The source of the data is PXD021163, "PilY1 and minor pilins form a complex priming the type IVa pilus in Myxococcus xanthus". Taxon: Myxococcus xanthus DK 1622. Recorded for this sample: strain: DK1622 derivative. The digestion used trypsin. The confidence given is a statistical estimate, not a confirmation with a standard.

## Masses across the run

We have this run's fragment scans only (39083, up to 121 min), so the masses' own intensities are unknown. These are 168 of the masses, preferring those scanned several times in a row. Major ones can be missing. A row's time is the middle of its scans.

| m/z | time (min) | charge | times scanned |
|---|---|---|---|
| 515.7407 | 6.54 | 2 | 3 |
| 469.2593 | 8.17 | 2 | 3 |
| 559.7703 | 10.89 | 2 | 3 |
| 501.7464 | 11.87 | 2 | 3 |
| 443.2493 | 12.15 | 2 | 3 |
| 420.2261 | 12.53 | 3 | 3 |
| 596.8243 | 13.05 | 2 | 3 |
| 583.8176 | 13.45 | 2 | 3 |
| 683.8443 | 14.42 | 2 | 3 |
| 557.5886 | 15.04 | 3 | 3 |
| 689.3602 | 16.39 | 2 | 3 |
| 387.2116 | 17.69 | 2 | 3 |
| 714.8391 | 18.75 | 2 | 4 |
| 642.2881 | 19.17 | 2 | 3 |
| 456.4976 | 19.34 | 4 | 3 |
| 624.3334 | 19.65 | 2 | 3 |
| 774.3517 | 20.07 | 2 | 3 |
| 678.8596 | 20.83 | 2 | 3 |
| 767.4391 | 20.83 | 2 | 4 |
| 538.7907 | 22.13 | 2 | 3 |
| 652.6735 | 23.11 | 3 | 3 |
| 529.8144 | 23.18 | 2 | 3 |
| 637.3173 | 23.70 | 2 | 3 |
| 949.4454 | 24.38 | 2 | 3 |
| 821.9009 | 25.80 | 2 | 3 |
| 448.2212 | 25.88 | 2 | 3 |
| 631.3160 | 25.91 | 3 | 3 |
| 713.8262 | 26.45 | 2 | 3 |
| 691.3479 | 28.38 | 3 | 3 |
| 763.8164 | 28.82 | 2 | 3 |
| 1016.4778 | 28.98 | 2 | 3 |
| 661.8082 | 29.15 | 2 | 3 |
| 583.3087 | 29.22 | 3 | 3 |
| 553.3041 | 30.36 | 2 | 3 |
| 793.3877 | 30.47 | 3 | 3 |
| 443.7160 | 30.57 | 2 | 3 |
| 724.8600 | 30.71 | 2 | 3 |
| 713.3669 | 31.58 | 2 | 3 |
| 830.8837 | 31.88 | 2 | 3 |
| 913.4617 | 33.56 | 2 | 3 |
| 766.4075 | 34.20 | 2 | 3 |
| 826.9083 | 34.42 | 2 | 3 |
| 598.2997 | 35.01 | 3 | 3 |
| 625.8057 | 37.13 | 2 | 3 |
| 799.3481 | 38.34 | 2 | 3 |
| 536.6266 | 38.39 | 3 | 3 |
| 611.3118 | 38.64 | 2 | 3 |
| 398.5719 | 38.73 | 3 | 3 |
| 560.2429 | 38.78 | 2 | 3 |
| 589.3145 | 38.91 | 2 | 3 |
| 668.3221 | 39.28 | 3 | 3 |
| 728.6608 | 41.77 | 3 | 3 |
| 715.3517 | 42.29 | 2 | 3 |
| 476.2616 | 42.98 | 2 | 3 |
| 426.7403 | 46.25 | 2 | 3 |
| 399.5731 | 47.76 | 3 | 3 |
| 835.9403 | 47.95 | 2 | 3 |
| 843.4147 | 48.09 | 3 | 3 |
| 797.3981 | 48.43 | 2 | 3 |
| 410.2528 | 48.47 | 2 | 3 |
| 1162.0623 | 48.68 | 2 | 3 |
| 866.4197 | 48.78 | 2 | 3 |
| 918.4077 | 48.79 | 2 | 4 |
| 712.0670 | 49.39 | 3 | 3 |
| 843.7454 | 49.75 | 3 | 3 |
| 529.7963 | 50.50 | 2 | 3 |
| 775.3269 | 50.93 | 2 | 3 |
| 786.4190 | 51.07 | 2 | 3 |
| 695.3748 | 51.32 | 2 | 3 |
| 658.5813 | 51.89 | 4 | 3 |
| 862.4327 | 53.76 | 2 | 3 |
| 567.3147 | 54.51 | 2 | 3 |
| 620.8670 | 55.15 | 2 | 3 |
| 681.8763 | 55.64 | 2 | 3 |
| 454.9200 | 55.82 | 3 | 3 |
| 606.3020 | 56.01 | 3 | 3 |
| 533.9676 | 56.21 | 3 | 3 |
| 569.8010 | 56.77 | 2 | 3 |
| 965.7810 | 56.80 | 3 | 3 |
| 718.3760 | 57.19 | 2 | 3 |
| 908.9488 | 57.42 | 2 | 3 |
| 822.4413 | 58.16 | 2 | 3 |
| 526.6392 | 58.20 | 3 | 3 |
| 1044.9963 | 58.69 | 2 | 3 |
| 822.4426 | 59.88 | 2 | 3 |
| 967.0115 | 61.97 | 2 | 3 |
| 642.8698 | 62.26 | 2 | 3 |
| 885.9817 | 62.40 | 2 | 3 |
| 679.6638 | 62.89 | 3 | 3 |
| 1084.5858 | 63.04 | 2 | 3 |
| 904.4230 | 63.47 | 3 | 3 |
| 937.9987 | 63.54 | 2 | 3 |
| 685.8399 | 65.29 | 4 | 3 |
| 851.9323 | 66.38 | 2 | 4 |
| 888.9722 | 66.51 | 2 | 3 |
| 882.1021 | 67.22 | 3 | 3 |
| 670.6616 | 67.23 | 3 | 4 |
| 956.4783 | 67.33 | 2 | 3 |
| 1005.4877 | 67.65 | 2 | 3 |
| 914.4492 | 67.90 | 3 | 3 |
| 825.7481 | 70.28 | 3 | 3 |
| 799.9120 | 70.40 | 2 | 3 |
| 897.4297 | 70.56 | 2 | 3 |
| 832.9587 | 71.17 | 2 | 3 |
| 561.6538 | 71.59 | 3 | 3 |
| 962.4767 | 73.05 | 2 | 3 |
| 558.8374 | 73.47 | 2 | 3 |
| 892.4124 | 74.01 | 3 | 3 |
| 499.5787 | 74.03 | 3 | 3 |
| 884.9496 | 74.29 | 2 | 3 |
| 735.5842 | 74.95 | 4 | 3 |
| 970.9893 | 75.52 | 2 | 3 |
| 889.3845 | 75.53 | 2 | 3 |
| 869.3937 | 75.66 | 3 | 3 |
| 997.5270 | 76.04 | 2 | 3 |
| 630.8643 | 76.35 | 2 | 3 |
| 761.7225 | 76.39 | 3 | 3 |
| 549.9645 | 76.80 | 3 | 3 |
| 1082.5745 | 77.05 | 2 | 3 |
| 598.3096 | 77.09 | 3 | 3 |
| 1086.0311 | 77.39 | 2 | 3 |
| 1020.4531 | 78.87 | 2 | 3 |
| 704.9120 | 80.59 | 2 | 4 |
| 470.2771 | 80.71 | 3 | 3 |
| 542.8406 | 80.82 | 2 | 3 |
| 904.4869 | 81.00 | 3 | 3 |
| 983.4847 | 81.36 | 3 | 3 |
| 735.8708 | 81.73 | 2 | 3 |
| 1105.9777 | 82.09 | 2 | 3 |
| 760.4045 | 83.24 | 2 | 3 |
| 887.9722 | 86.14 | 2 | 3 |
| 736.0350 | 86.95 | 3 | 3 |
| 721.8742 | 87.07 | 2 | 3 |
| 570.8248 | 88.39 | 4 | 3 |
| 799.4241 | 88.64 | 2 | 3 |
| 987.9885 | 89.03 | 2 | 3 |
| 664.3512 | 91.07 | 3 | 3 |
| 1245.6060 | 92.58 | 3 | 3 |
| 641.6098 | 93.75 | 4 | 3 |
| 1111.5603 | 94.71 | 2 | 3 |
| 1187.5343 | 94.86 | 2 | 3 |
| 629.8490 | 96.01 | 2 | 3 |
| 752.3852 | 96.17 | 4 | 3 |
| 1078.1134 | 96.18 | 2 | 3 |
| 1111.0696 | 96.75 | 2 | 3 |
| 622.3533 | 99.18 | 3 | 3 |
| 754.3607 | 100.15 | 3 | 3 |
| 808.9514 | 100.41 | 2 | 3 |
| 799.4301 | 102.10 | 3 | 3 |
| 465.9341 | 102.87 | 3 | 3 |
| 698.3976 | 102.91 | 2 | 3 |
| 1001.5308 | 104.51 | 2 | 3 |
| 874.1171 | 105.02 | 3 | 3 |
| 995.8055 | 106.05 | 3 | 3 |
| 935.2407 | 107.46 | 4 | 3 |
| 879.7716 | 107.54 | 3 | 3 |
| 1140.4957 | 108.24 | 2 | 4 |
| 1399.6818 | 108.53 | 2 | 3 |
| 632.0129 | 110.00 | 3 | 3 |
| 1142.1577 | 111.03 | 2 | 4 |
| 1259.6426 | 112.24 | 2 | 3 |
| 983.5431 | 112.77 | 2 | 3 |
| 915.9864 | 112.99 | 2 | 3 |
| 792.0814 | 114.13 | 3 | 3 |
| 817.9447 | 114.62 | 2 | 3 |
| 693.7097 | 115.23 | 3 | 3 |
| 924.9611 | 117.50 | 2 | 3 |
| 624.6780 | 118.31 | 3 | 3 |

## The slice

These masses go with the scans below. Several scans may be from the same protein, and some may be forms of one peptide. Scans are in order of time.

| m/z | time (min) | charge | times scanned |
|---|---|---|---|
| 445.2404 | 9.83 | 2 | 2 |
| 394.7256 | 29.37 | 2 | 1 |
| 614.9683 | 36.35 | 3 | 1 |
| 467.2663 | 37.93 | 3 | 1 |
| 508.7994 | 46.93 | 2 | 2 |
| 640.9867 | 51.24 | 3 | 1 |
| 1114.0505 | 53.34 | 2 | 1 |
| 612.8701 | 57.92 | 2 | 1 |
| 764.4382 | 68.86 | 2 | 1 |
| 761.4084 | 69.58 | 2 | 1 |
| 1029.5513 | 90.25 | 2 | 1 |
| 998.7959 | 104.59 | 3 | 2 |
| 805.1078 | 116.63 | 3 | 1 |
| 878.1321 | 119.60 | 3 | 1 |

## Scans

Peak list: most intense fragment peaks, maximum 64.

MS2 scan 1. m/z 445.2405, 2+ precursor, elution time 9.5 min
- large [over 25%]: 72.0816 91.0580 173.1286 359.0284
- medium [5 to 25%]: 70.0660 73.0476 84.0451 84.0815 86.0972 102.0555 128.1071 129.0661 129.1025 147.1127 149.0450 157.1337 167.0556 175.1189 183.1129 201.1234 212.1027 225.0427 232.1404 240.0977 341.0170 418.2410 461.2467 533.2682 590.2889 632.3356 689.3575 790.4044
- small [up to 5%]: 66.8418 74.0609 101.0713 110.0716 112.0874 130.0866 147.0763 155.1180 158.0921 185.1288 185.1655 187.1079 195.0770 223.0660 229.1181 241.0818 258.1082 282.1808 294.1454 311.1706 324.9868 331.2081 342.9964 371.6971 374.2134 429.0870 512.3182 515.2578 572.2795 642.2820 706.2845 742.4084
Leading candidate: VTVESAQR, probability 99%
Protein: Molybdopterin-binding domain protein (MXAN_3437, Q1D6T9)
Peak assignments: 72.0816 is V immonium | 74.0609 is T immonium | 84.0451 is E-H2O immonium | 101.0713 is Q immonium | 102.0555 is E immonium | 112.0874 is R-NH3 immonium | 158.0921 is y1-NH3 | 173.1286 is a2 | 175.1189 is y1 | 183.1129 is b2-H2O | 201.1234 is b2 | 282.1808 is b3-H2O | 374.2134 is y3 | 461.2467 is y4 | 572.2795 is y5-H2O | 590.2889 is y5 | 689.3575 is y6 | 790.4044 is y7

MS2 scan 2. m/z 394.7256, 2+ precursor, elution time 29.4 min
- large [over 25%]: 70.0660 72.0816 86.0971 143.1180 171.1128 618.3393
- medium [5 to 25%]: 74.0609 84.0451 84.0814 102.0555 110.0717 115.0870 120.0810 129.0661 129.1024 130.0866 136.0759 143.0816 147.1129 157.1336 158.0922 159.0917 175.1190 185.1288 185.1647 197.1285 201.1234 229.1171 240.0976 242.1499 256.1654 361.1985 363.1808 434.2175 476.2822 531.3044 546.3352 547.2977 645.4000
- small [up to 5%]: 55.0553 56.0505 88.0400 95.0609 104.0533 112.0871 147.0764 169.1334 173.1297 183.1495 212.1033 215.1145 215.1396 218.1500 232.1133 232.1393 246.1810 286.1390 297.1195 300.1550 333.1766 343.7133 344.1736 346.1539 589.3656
Leading candidate: AVALAMGR, probability 99%
Protein: Molybdopterin-binding domain protein (MXAN_3437, Q1D6T9)
Peak assignments: 72.0816 is V immonium | 86.0971 is L/I immonium | 104.0533 is M immonium | 112.0871 is R-NH3 immonium | 143.1180 is a2 | 157.1336 is internal AL-CO | 158.0922 is y1-NH3 | 171.1128 is b2 | 175.1190 is y1 | 185.1288 is internal AL | 215.1145 is y2-NH3 | 232.1393 is y2 | 242.1499 is b3 | 256.1654 is internal ALA | 346.1539 is y3-NH3 | 363.1808 is y3 | 434.2175 is y4 | 547.2977 is y5 | 618.3393 is y6

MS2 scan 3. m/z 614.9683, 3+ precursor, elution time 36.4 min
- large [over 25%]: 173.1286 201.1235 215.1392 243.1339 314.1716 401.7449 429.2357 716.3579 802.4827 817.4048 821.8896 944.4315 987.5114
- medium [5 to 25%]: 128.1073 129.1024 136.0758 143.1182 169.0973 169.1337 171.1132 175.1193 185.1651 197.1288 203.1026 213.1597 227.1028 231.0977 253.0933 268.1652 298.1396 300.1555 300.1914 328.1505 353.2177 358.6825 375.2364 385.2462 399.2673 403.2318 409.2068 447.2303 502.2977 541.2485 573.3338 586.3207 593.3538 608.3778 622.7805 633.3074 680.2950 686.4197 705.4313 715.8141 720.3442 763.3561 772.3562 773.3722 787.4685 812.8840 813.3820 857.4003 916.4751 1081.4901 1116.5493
Leading candidate: TVVLADYHSHSWANSR, probability 99%
Protein: Lipoprotein (MXAN_7005, Q1CWV5)
Peak assignments: 136.0758 is Y immonium | 173.1286 is a2 | 175.1193 is y1 | 201.1235 is b2 | 300.1555 is internal LAD | 300.1914 is b3 | 447.2303 is y4 | 541.2485 is y9++ | 622.7805 is y10++ | 633.3074 is y5 | 680.2950 is y11++ | 715.8141 is y12++ | 720.3442 is y6 | 763.3561 is y13-H2O++ | 772.3562 is y13++ | 812.8840 is y14-H2O++ | 813.3820 is y14-NH3++ | 821.8896 is y14++ | 857.4003 is y7 | 944.4315 is y8 | 1081.4901 is y9

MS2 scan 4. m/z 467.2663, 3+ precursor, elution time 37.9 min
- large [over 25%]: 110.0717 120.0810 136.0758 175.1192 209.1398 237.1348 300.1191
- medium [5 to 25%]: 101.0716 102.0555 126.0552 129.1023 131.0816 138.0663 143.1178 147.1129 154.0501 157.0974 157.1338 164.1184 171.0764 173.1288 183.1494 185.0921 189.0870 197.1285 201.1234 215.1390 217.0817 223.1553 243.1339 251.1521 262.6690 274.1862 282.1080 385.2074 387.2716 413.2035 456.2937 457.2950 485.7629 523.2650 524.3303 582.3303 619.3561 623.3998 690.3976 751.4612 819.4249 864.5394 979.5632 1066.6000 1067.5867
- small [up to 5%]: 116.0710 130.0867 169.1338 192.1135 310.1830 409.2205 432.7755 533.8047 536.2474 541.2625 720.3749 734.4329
Leading candidate: HVPSDIQVHLVR, probability 99%
Protein: Isoquinoline 1-oxidoreductase, beta subunit (iorB, Q1DBH1)
Peak assignments: 101.0716 is Q immonium | 110.0717 is H immonium | 157.0974 is internal PS-CO | 169.1338 is internal VP-CO | 175.1192 is y1 | 185.0921 is internal PS | 197.1285 is internal VP | 209.1398 is a2 | 223.1553 is internal HL-CO | 237.1348 is b2 | 251.1521 is internal HL | 262.6690 is y4++ | 274.1862 is y2 | 282.1080 is internal PSD-H2O | 300.1191 is internal PSD | 387.2716 is y3 | 413.2035 is internal PSDI | 432.7755 is y7++ | 524.3303 is y4 | 533.8047 is y9++ | 536.2474 is b5 | 541.2625 is internal PSDIQ | 582.3303 is y10++ | 623.3998 is y5 | 734.4329 is y6-NH3 | 751.4612 is y6 | 864.5394 is y7 | 979.5632 is y8 | 1066.6000 is y9

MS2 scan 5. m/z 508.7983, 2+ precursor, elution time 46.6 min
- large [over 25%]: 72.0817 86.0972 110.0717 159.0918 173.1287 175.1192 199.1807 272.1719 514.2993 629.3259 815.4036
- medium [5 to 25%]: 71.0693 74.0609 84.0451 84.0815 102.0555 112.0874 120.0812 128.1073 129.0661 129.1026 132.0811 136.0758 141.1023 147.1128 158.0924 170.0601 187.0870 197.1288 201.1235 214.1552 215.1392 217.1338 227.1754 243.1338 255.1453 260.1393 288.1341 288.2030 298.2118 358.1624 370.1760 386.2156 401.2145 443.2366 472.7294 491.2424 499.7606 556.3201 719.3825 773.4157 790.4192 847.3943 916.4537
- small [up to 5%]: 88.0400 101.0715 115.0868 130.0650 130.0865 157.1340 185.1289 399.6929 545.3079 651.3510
Leading candidate: ILAYLGPGGR, probability 99%
Protein: Isoquinoline 1-oxidoreductase, beta subunit (iorB, Q1DBH1)
Peak assignments: 86.0972 is L/I immonium | 112.0874 is R-NH3 immonium | 136.0758 is Y immonium | 158.0924 is y1-NH3 | 175.1192 is y1 | 199.1807 is a2 | 227.1754 is b2 | 298.2118 is b3 | 386.2156 is y4 | 443.2366 is y5 | 556.3201 is y6 | 719.3825 is y7 | 790.4192 is y8
Another precursor seems to contribute: VTWDLEPR (2+), giving 201.1235 is b2 | 272.1719 is y2 | 401.2145 is y3 | 514.2993 is y4 | 629.3259 is y5 | 815.4036 is y6 | 916.4537 is y7

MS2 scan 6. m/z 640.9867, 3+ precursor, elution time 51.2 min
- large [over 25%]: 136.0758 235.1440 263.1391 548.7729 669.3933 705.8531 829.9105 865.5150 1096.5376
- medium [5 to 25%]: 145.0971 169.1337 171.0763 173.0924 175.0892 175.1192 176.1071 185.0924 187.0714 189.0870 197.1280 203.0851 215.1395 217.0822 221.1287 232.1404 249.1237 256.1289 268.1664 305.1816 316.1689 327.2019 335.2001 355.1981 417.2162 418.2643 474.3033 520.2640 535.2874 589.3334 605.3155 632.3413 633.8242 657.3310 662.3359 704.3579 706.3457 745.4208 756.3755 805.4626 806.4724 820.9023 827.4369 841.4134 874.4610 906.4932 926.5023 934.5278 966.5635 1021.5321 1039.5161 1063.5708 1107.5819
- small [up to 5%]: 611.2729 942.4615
Leading candidate: YVFTSGGIGPTHDDVTVR, probability 99%
Protein: Molybdopterin-binding domain protein (MXAN_3437, Q1D6T9)
Peak assignments: 136.0758 is Y immonium | 171.0763 is internal TS-H2O | 175.1192 is y1 | 189.0870 is internal TS | 221.1287 is internal FT-CO | 235.1440 is a2 | 249.1237 is internal FT | 256.1289 is internal GPT | 263.1391 is b2 | 268.1664 is internal IGP | 474.3033 is y4 | 520.2640 is y9++ | 548.7729 is y10++ | 589.3334 is y5 | 605.3155 is y11++ | 633.8242 is y12++ | 662.3359 is y13++ | 704.3579 is y6 | 705.8531 is y14++ | 756.3755 is y15++ | 820.9023 is y16-H2O++ | 829.9105 is y16++ | 841.4134 is y7 | 942.4615 is y8 | 1039.5161 is y9 | 1096.5376 is y10

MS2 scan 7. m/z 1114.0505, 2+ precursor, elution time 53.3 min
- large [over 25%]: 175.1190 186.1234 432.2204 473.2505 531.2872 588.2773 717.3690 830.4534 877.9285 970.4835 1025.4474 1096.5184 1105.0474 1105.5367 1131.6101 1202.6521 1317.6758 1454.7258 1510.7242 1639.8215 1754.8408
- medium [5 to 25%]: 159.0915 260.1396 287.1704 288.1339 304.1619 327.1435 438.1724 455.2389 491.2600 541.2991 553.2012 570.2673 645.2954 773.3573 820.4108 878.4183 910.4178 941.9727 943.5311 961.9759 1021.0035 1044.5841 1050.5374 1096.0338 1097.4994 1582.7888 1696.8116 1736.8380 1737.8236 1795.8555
Leading candidate: no reliable match

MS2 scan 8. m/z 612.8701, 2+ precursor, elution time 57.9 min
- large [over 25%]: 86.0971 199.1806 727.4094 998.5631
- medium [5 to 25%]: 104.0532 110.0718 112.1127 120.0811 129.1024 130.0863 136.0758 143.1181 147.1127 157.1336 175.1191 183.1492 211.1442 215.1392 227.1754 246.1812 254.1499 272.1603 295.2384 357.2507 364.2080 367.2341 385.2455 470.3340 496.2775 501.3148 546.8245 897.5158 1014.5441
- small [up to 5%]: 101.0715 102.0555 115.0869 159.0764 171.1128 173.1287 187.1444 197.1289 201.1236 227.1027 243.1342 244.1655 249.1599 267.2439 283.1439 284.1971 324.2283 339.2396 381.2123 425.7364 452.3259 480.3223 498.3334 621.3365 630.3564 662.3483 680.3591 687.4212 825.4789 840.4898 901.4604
Leading candidate: ILTGLPEGAVVR, probability 99%
Protein: Molybdopterin-binding domain protein (MXAN_3437, Q1D6T9)
Peak assignments: 86.0971 is L/I immonium | 102.0555 is E immonium | 143.1181 is internal GL-CO | 159.0764 is internal TG | 171.1128 is internal GL | 175.1191 is y1 | 183.1492 is internal LP-CO | 187.1444 is internal LT-CO | 197.1289 is internal LT-H2O | 199.1806 is a2 | 211.1442 is internal LP | 215.1392 is internal LT | 227.1027 is internal PE | 227.1754 is b2 | 254.1499 is internal LTG-H2O | 272.1603 is internal LTG | 357.2507 is a4 | 364.2080 is y7++ | 367.2341 is b4-H2O | 385.2455 is b4 | 470.3340 is a5 | 480.3223 is b5-H2O | 498.3334 is b5 | 501.3148 is y5 | 630.3564 is y6 | 727.4094 is y7 | 840.4898 is y8 | 897.5158 is y9 | 998.5631 is y10

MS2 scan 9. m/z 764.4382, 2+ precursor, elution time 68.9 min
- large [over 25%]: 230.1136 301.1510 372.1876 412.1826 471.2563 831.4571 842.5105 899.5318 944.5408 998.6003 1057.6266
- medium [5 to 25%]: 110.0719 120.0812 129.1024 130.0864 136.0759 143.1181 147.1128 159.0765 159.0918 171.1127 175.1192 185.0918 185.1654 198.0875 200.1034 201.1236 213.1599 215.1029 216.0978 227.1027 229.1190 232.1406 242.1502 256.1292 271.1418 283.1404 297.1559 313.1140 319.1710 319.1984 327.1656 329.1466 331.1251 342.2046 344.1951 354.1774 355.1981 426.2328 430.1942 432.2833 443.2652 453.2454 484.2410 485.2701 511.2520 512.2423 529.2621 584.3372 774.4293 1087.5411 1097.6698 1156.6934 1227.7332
Leading candidate: TGAAAVIIGNEVLTAK, probability 99%
Protein: Molybdopterin-binding domain protein (MXAN_3437, Q1D6T9)
Peak assignments: 129.1024 is y1-H2O | 130.0864 is y1-NH3 | 147.1128 is y1 | 159.0765 is b2 | 200.1034 is internal GAA | 201.1236 is y2-NH3 | 230.1136 is b3 | 242.1502 is internal AAV | 271.1418 is internal GAAA | 283.1404 is b4-H2O | 301.1510 is b4 | 319.1984 is y3 | 342.2046 is internal EVL | 344.1951 is a5 | 354.1774 is b5-H2O | 372.1876 is b5 | 432.2833 is y4 | 453.2454 is b6-H2O | 471.2563 is b6 | 584.3372 is b7 | 774.4293 is y7 | 831.4571 is y8 | 944.5408 is y9 | 1057.6266 is y10 | 1156.6934 is y11 | 1227.7332 is y12

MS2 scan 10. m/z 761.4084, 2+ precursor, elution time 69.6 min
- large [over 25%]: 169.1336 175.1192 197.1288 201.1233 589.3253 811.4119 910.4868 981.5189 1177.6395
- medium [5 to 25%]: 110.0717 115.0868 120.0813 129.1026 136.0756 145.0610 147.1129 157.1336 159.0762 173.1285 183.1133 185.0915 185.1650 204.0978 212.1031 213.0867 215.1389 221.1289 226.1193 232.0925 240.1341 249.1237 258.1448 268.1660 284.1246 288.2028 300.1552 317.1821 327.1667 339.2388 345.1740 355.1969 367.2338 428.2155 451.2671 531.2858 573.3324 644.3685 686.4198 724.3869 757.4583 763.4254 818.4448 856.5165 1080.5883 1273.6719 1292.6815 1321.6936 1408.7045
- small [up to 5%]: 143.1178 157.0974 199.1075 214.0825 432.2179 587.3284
Leading candidate: LSGSPVAVSC[+57.0215]LYLR, probability 99%
Protein: Molybdopterin-binding domain protein (MXAN_3437, Q1D6T9)
Peak assignments: 136.0756 is Y immonium | 145.0610 is internal SG | 157.0974 is internal SP-CO | 169.1336 is internal PV-CO | 173.1285 is a2 | 175.1192 is y1 | 183.1133 is b2-H2O | 185.0915 is internal SP | 197.1288 is internal PV | 201.1233 is b2 | 214.0825 is internal SGS-H2O | 232.0925 is internal SGS | 240.1341 is b3-H2O | 258.1448 is b3 | 268.1660 is internal PVA | 288.2028 is y2 | 317.1821 is a4 | 327.1667 is b4-H2O | 345.1740 is b4 | 355.1969 is internal SPVA | 367.2338 is internal PVAV | 451.2671 is y3 | 589.3253 is y10++ | 724.3869 is y5 | 811.4119 is y6 | 910.4868 is y7 | 981.5189 is y8 | 1080.5883 is y9 | 1177.6395 is y10 | 1321.6936 is y12

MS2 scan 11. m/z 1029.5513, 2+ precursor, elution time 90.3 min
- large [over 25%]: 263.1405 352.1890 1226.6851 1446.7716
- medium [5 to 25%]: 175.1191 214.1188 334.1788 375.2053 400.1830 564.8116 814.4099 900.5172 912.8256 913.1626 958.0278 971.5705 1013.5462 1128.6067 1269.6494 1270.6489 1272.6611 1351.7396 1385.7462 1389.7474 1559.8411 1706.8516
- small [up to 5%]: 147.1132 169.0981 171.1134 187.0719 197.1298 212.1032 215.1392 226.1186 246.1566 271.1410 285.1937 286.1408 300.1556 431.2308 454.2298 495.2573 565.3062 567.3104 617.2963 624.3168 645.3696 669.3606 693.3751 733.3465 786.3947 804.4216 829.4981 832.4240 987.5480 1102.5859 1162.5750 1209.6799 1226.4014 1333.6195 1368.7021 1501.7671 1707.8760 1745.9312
Leading candidate: VGGVGELGYPSAAAALTNAIAR, probability 99%
Protein: Isoquinoline 1-oxidoreductase, beta subunit (iorB, Q1DBH1)
Peak assignments: 171.1134 is internal LG | 175.1191 is y1 | 187.0719 is internal GE | 197.1298 is internal LT-H2O | 214.1188 is b3 | 215.1392 is internal LT | 246.1566 is y2 | 271.1410 is internal GGVG | 286.1408 is internal VGE | 300.1556 is internal GEL | 334.1788 is internal LGY | 431.2308 is internal LGYP | 645.3696 is y6 | 669.3606 is b8 | 804.4216 is a9 | 814.4099 is b9-H2O | 829.4981 is y8 | 832.4240 is b9 | 900.5172 is y9 | 971.5705 is y10 | 1209.6799 is y13-NH3 | 1226.6851 is y13 | 1389.7474 is y14 | 1446.7716 is y15 | 1559.8411 is y16 | 1745.9312 is y18

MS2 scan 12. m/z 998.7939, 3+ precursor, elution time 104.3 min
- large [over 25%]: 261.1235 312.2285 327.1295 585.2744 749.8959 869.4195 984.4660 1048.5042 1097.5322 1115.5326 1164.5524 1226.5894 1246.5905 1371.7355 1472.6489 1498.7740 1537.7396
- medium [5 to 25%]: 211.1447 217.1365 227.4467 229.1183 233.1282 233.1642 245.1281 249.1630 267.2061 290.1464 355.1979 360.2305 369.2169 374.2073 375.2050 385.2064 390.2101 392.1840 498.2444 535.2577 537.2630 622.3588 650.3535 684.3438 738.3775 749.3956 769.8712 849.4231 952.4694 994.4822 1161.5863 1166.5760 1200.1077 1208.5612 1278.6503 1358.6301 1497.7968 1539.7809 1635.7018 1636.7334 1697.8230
Leading candidate: not identified

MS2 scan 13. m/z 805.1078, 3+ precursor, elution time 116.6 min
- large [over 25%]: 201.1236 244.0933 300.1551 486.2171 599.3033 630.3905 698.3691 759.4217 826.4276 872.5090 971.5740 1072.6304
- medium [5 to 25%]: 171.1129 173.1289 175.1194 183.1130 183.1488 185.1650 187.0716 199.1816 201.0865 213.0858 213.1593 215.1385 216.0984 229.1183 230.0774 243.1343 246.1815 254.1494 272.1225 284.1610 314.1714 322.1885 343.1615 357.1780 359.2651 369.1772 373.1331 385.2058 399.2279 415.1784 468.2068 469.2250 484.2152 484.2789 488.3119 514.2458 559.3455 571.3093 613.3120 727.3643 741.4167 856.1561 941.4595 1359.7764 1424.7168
Leading candidate: none found

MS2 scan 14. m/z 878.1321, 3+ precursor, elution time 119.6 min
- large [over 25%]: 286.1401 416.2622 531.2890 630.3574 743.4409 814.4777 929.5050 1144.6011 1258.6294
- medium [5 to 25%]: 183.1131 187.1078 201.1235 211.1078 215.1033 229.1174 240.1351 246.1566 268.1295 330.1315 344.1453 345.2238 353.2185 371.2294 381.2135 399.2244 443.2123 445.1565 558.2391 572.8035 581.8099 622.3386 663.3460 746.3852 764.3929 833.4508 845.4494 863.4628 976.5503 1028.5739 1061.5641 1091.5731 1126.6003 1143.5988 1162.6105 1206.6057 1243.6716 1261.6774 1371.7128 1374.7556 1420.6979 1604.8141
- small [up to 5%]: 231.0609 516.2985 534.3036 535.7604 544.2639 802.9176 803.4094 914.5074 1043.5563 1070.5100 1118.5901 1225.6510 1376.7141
Leading candidate: EVGIPLHSVETVLDDVDAIVDAVAR, probability 99%
Protein: Molybdopterin-binding domain protein (MXAN_3437, Q1D6T9)
Peak assignments: 187.1078 is internal SV | 201.1235 is a2 | 211.1078 is b2-H2O | 215.1033 is internal DV | 229.1174 is b2 | 231.0609 is internal DD | 246.1566 is y2 | 268.1295 is b3-H2O | 286.1401 is b3 | 330.1315 is internal DDV | 344.1453 is internal LDD | 345.2238 is y3 | 371.2294 is a4 | 381.2135 is b4-H2O | 399.2244 is b4 | 416.2622 is y4 | 443.2123 is internal VLDD | 445.1565 is internal DDVD | 531.2890 is y5 | 534.3036 is internal PLHSV | 572.8035 is b11-H2O++ | 581.8099 is b11++ | 622.3386 is b12-H2O++ | 630.3574 is y6 | 663.3460 is internal PLHSVE | 743.4409 is y7 | 802.9176 is b15++ | 814.4777 is y8 | 833.4508 is b8 | 914.5074 is b9-H2O | 929.5050 is y9 | 1028.5739 is y10 | 1043.5563 is b10-H2O | 1061.5641 is b10 | 1143.5988 is y11 | 1162.6105 is b11 | 1243.6716 is b12-H2O | 1258.6294 is y12 | 1261.6774 is b12 | 1371.7128 is y13 | 1374.7556 is b13 | 1604.8141 is b15

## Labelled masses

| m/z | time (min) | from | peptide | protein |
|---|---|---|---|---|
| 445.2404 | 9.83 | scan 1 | VTVESAQR | Molybdopterin-binding domain protein (Q1D6T9) |
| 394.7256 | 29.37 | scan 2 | AVALAMGR | Molybdopterin-binding domain protein (Q1D6T9) |
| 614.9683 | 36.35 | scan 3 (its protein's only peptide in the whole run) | TVVLADYHSHSWANSR | Lipoprotein (Q1CWV5) (rests on one peptide) |
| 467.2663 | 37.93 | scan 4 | HVPSDIQVHLVR | iorB |
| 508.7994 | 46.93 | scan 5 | ILAYLGPGGR | iorB |
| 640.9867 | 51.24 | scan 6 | YVFTSGGIGPTHDDVTVR | Molybdopterin-binding domain protein (Q1D6T9) |
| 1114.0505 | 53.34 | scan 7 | unknown | - |
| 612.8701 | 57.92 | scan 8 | ILTGLPEGAVVR | Molybdopterin-binding domain protein (Q1D6T9) |
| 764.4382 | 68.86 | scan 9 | TGAAAVIIGNEVLTAK | Molybdopterin-binding domain protein (Q1D6T9) |
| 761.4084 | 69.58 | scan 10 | LSGSPVAVSC[+57.0215]LYLR | Molybdopterin-binding domain protein (Q1D6T9) |
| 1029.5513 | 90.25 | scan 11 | VGGVGELGYPSAAAALTNAIAR | iorB |
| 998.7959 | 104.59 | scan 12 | unknown | - |
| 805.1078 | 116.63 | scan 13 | unknown | - |
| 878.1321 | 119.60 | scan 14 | EVGIPLHSVETVLDDVDAIVDAVAR | Molybdopterin-binding domain protein (Q1D6T9) |

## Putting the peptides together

- Scans 1, 2, 6, 8, 9, 10 and 14: 7 peptides of Molybdopterin-binding domain protein (MXAN_3437, Q1D6T9). These scans cover residues 4-19, 34-58, 65-90, 165-178, 216-223 and 233-244 of its 246 residues.
- Scans 4, 5 and 11: 3 peptides of Isoquinoline 1-oxidoreductase, beta subunit (iorB, Q1DBH1). These scans cover residues 437-446, 665-676 and 681-702 of its 718 residues.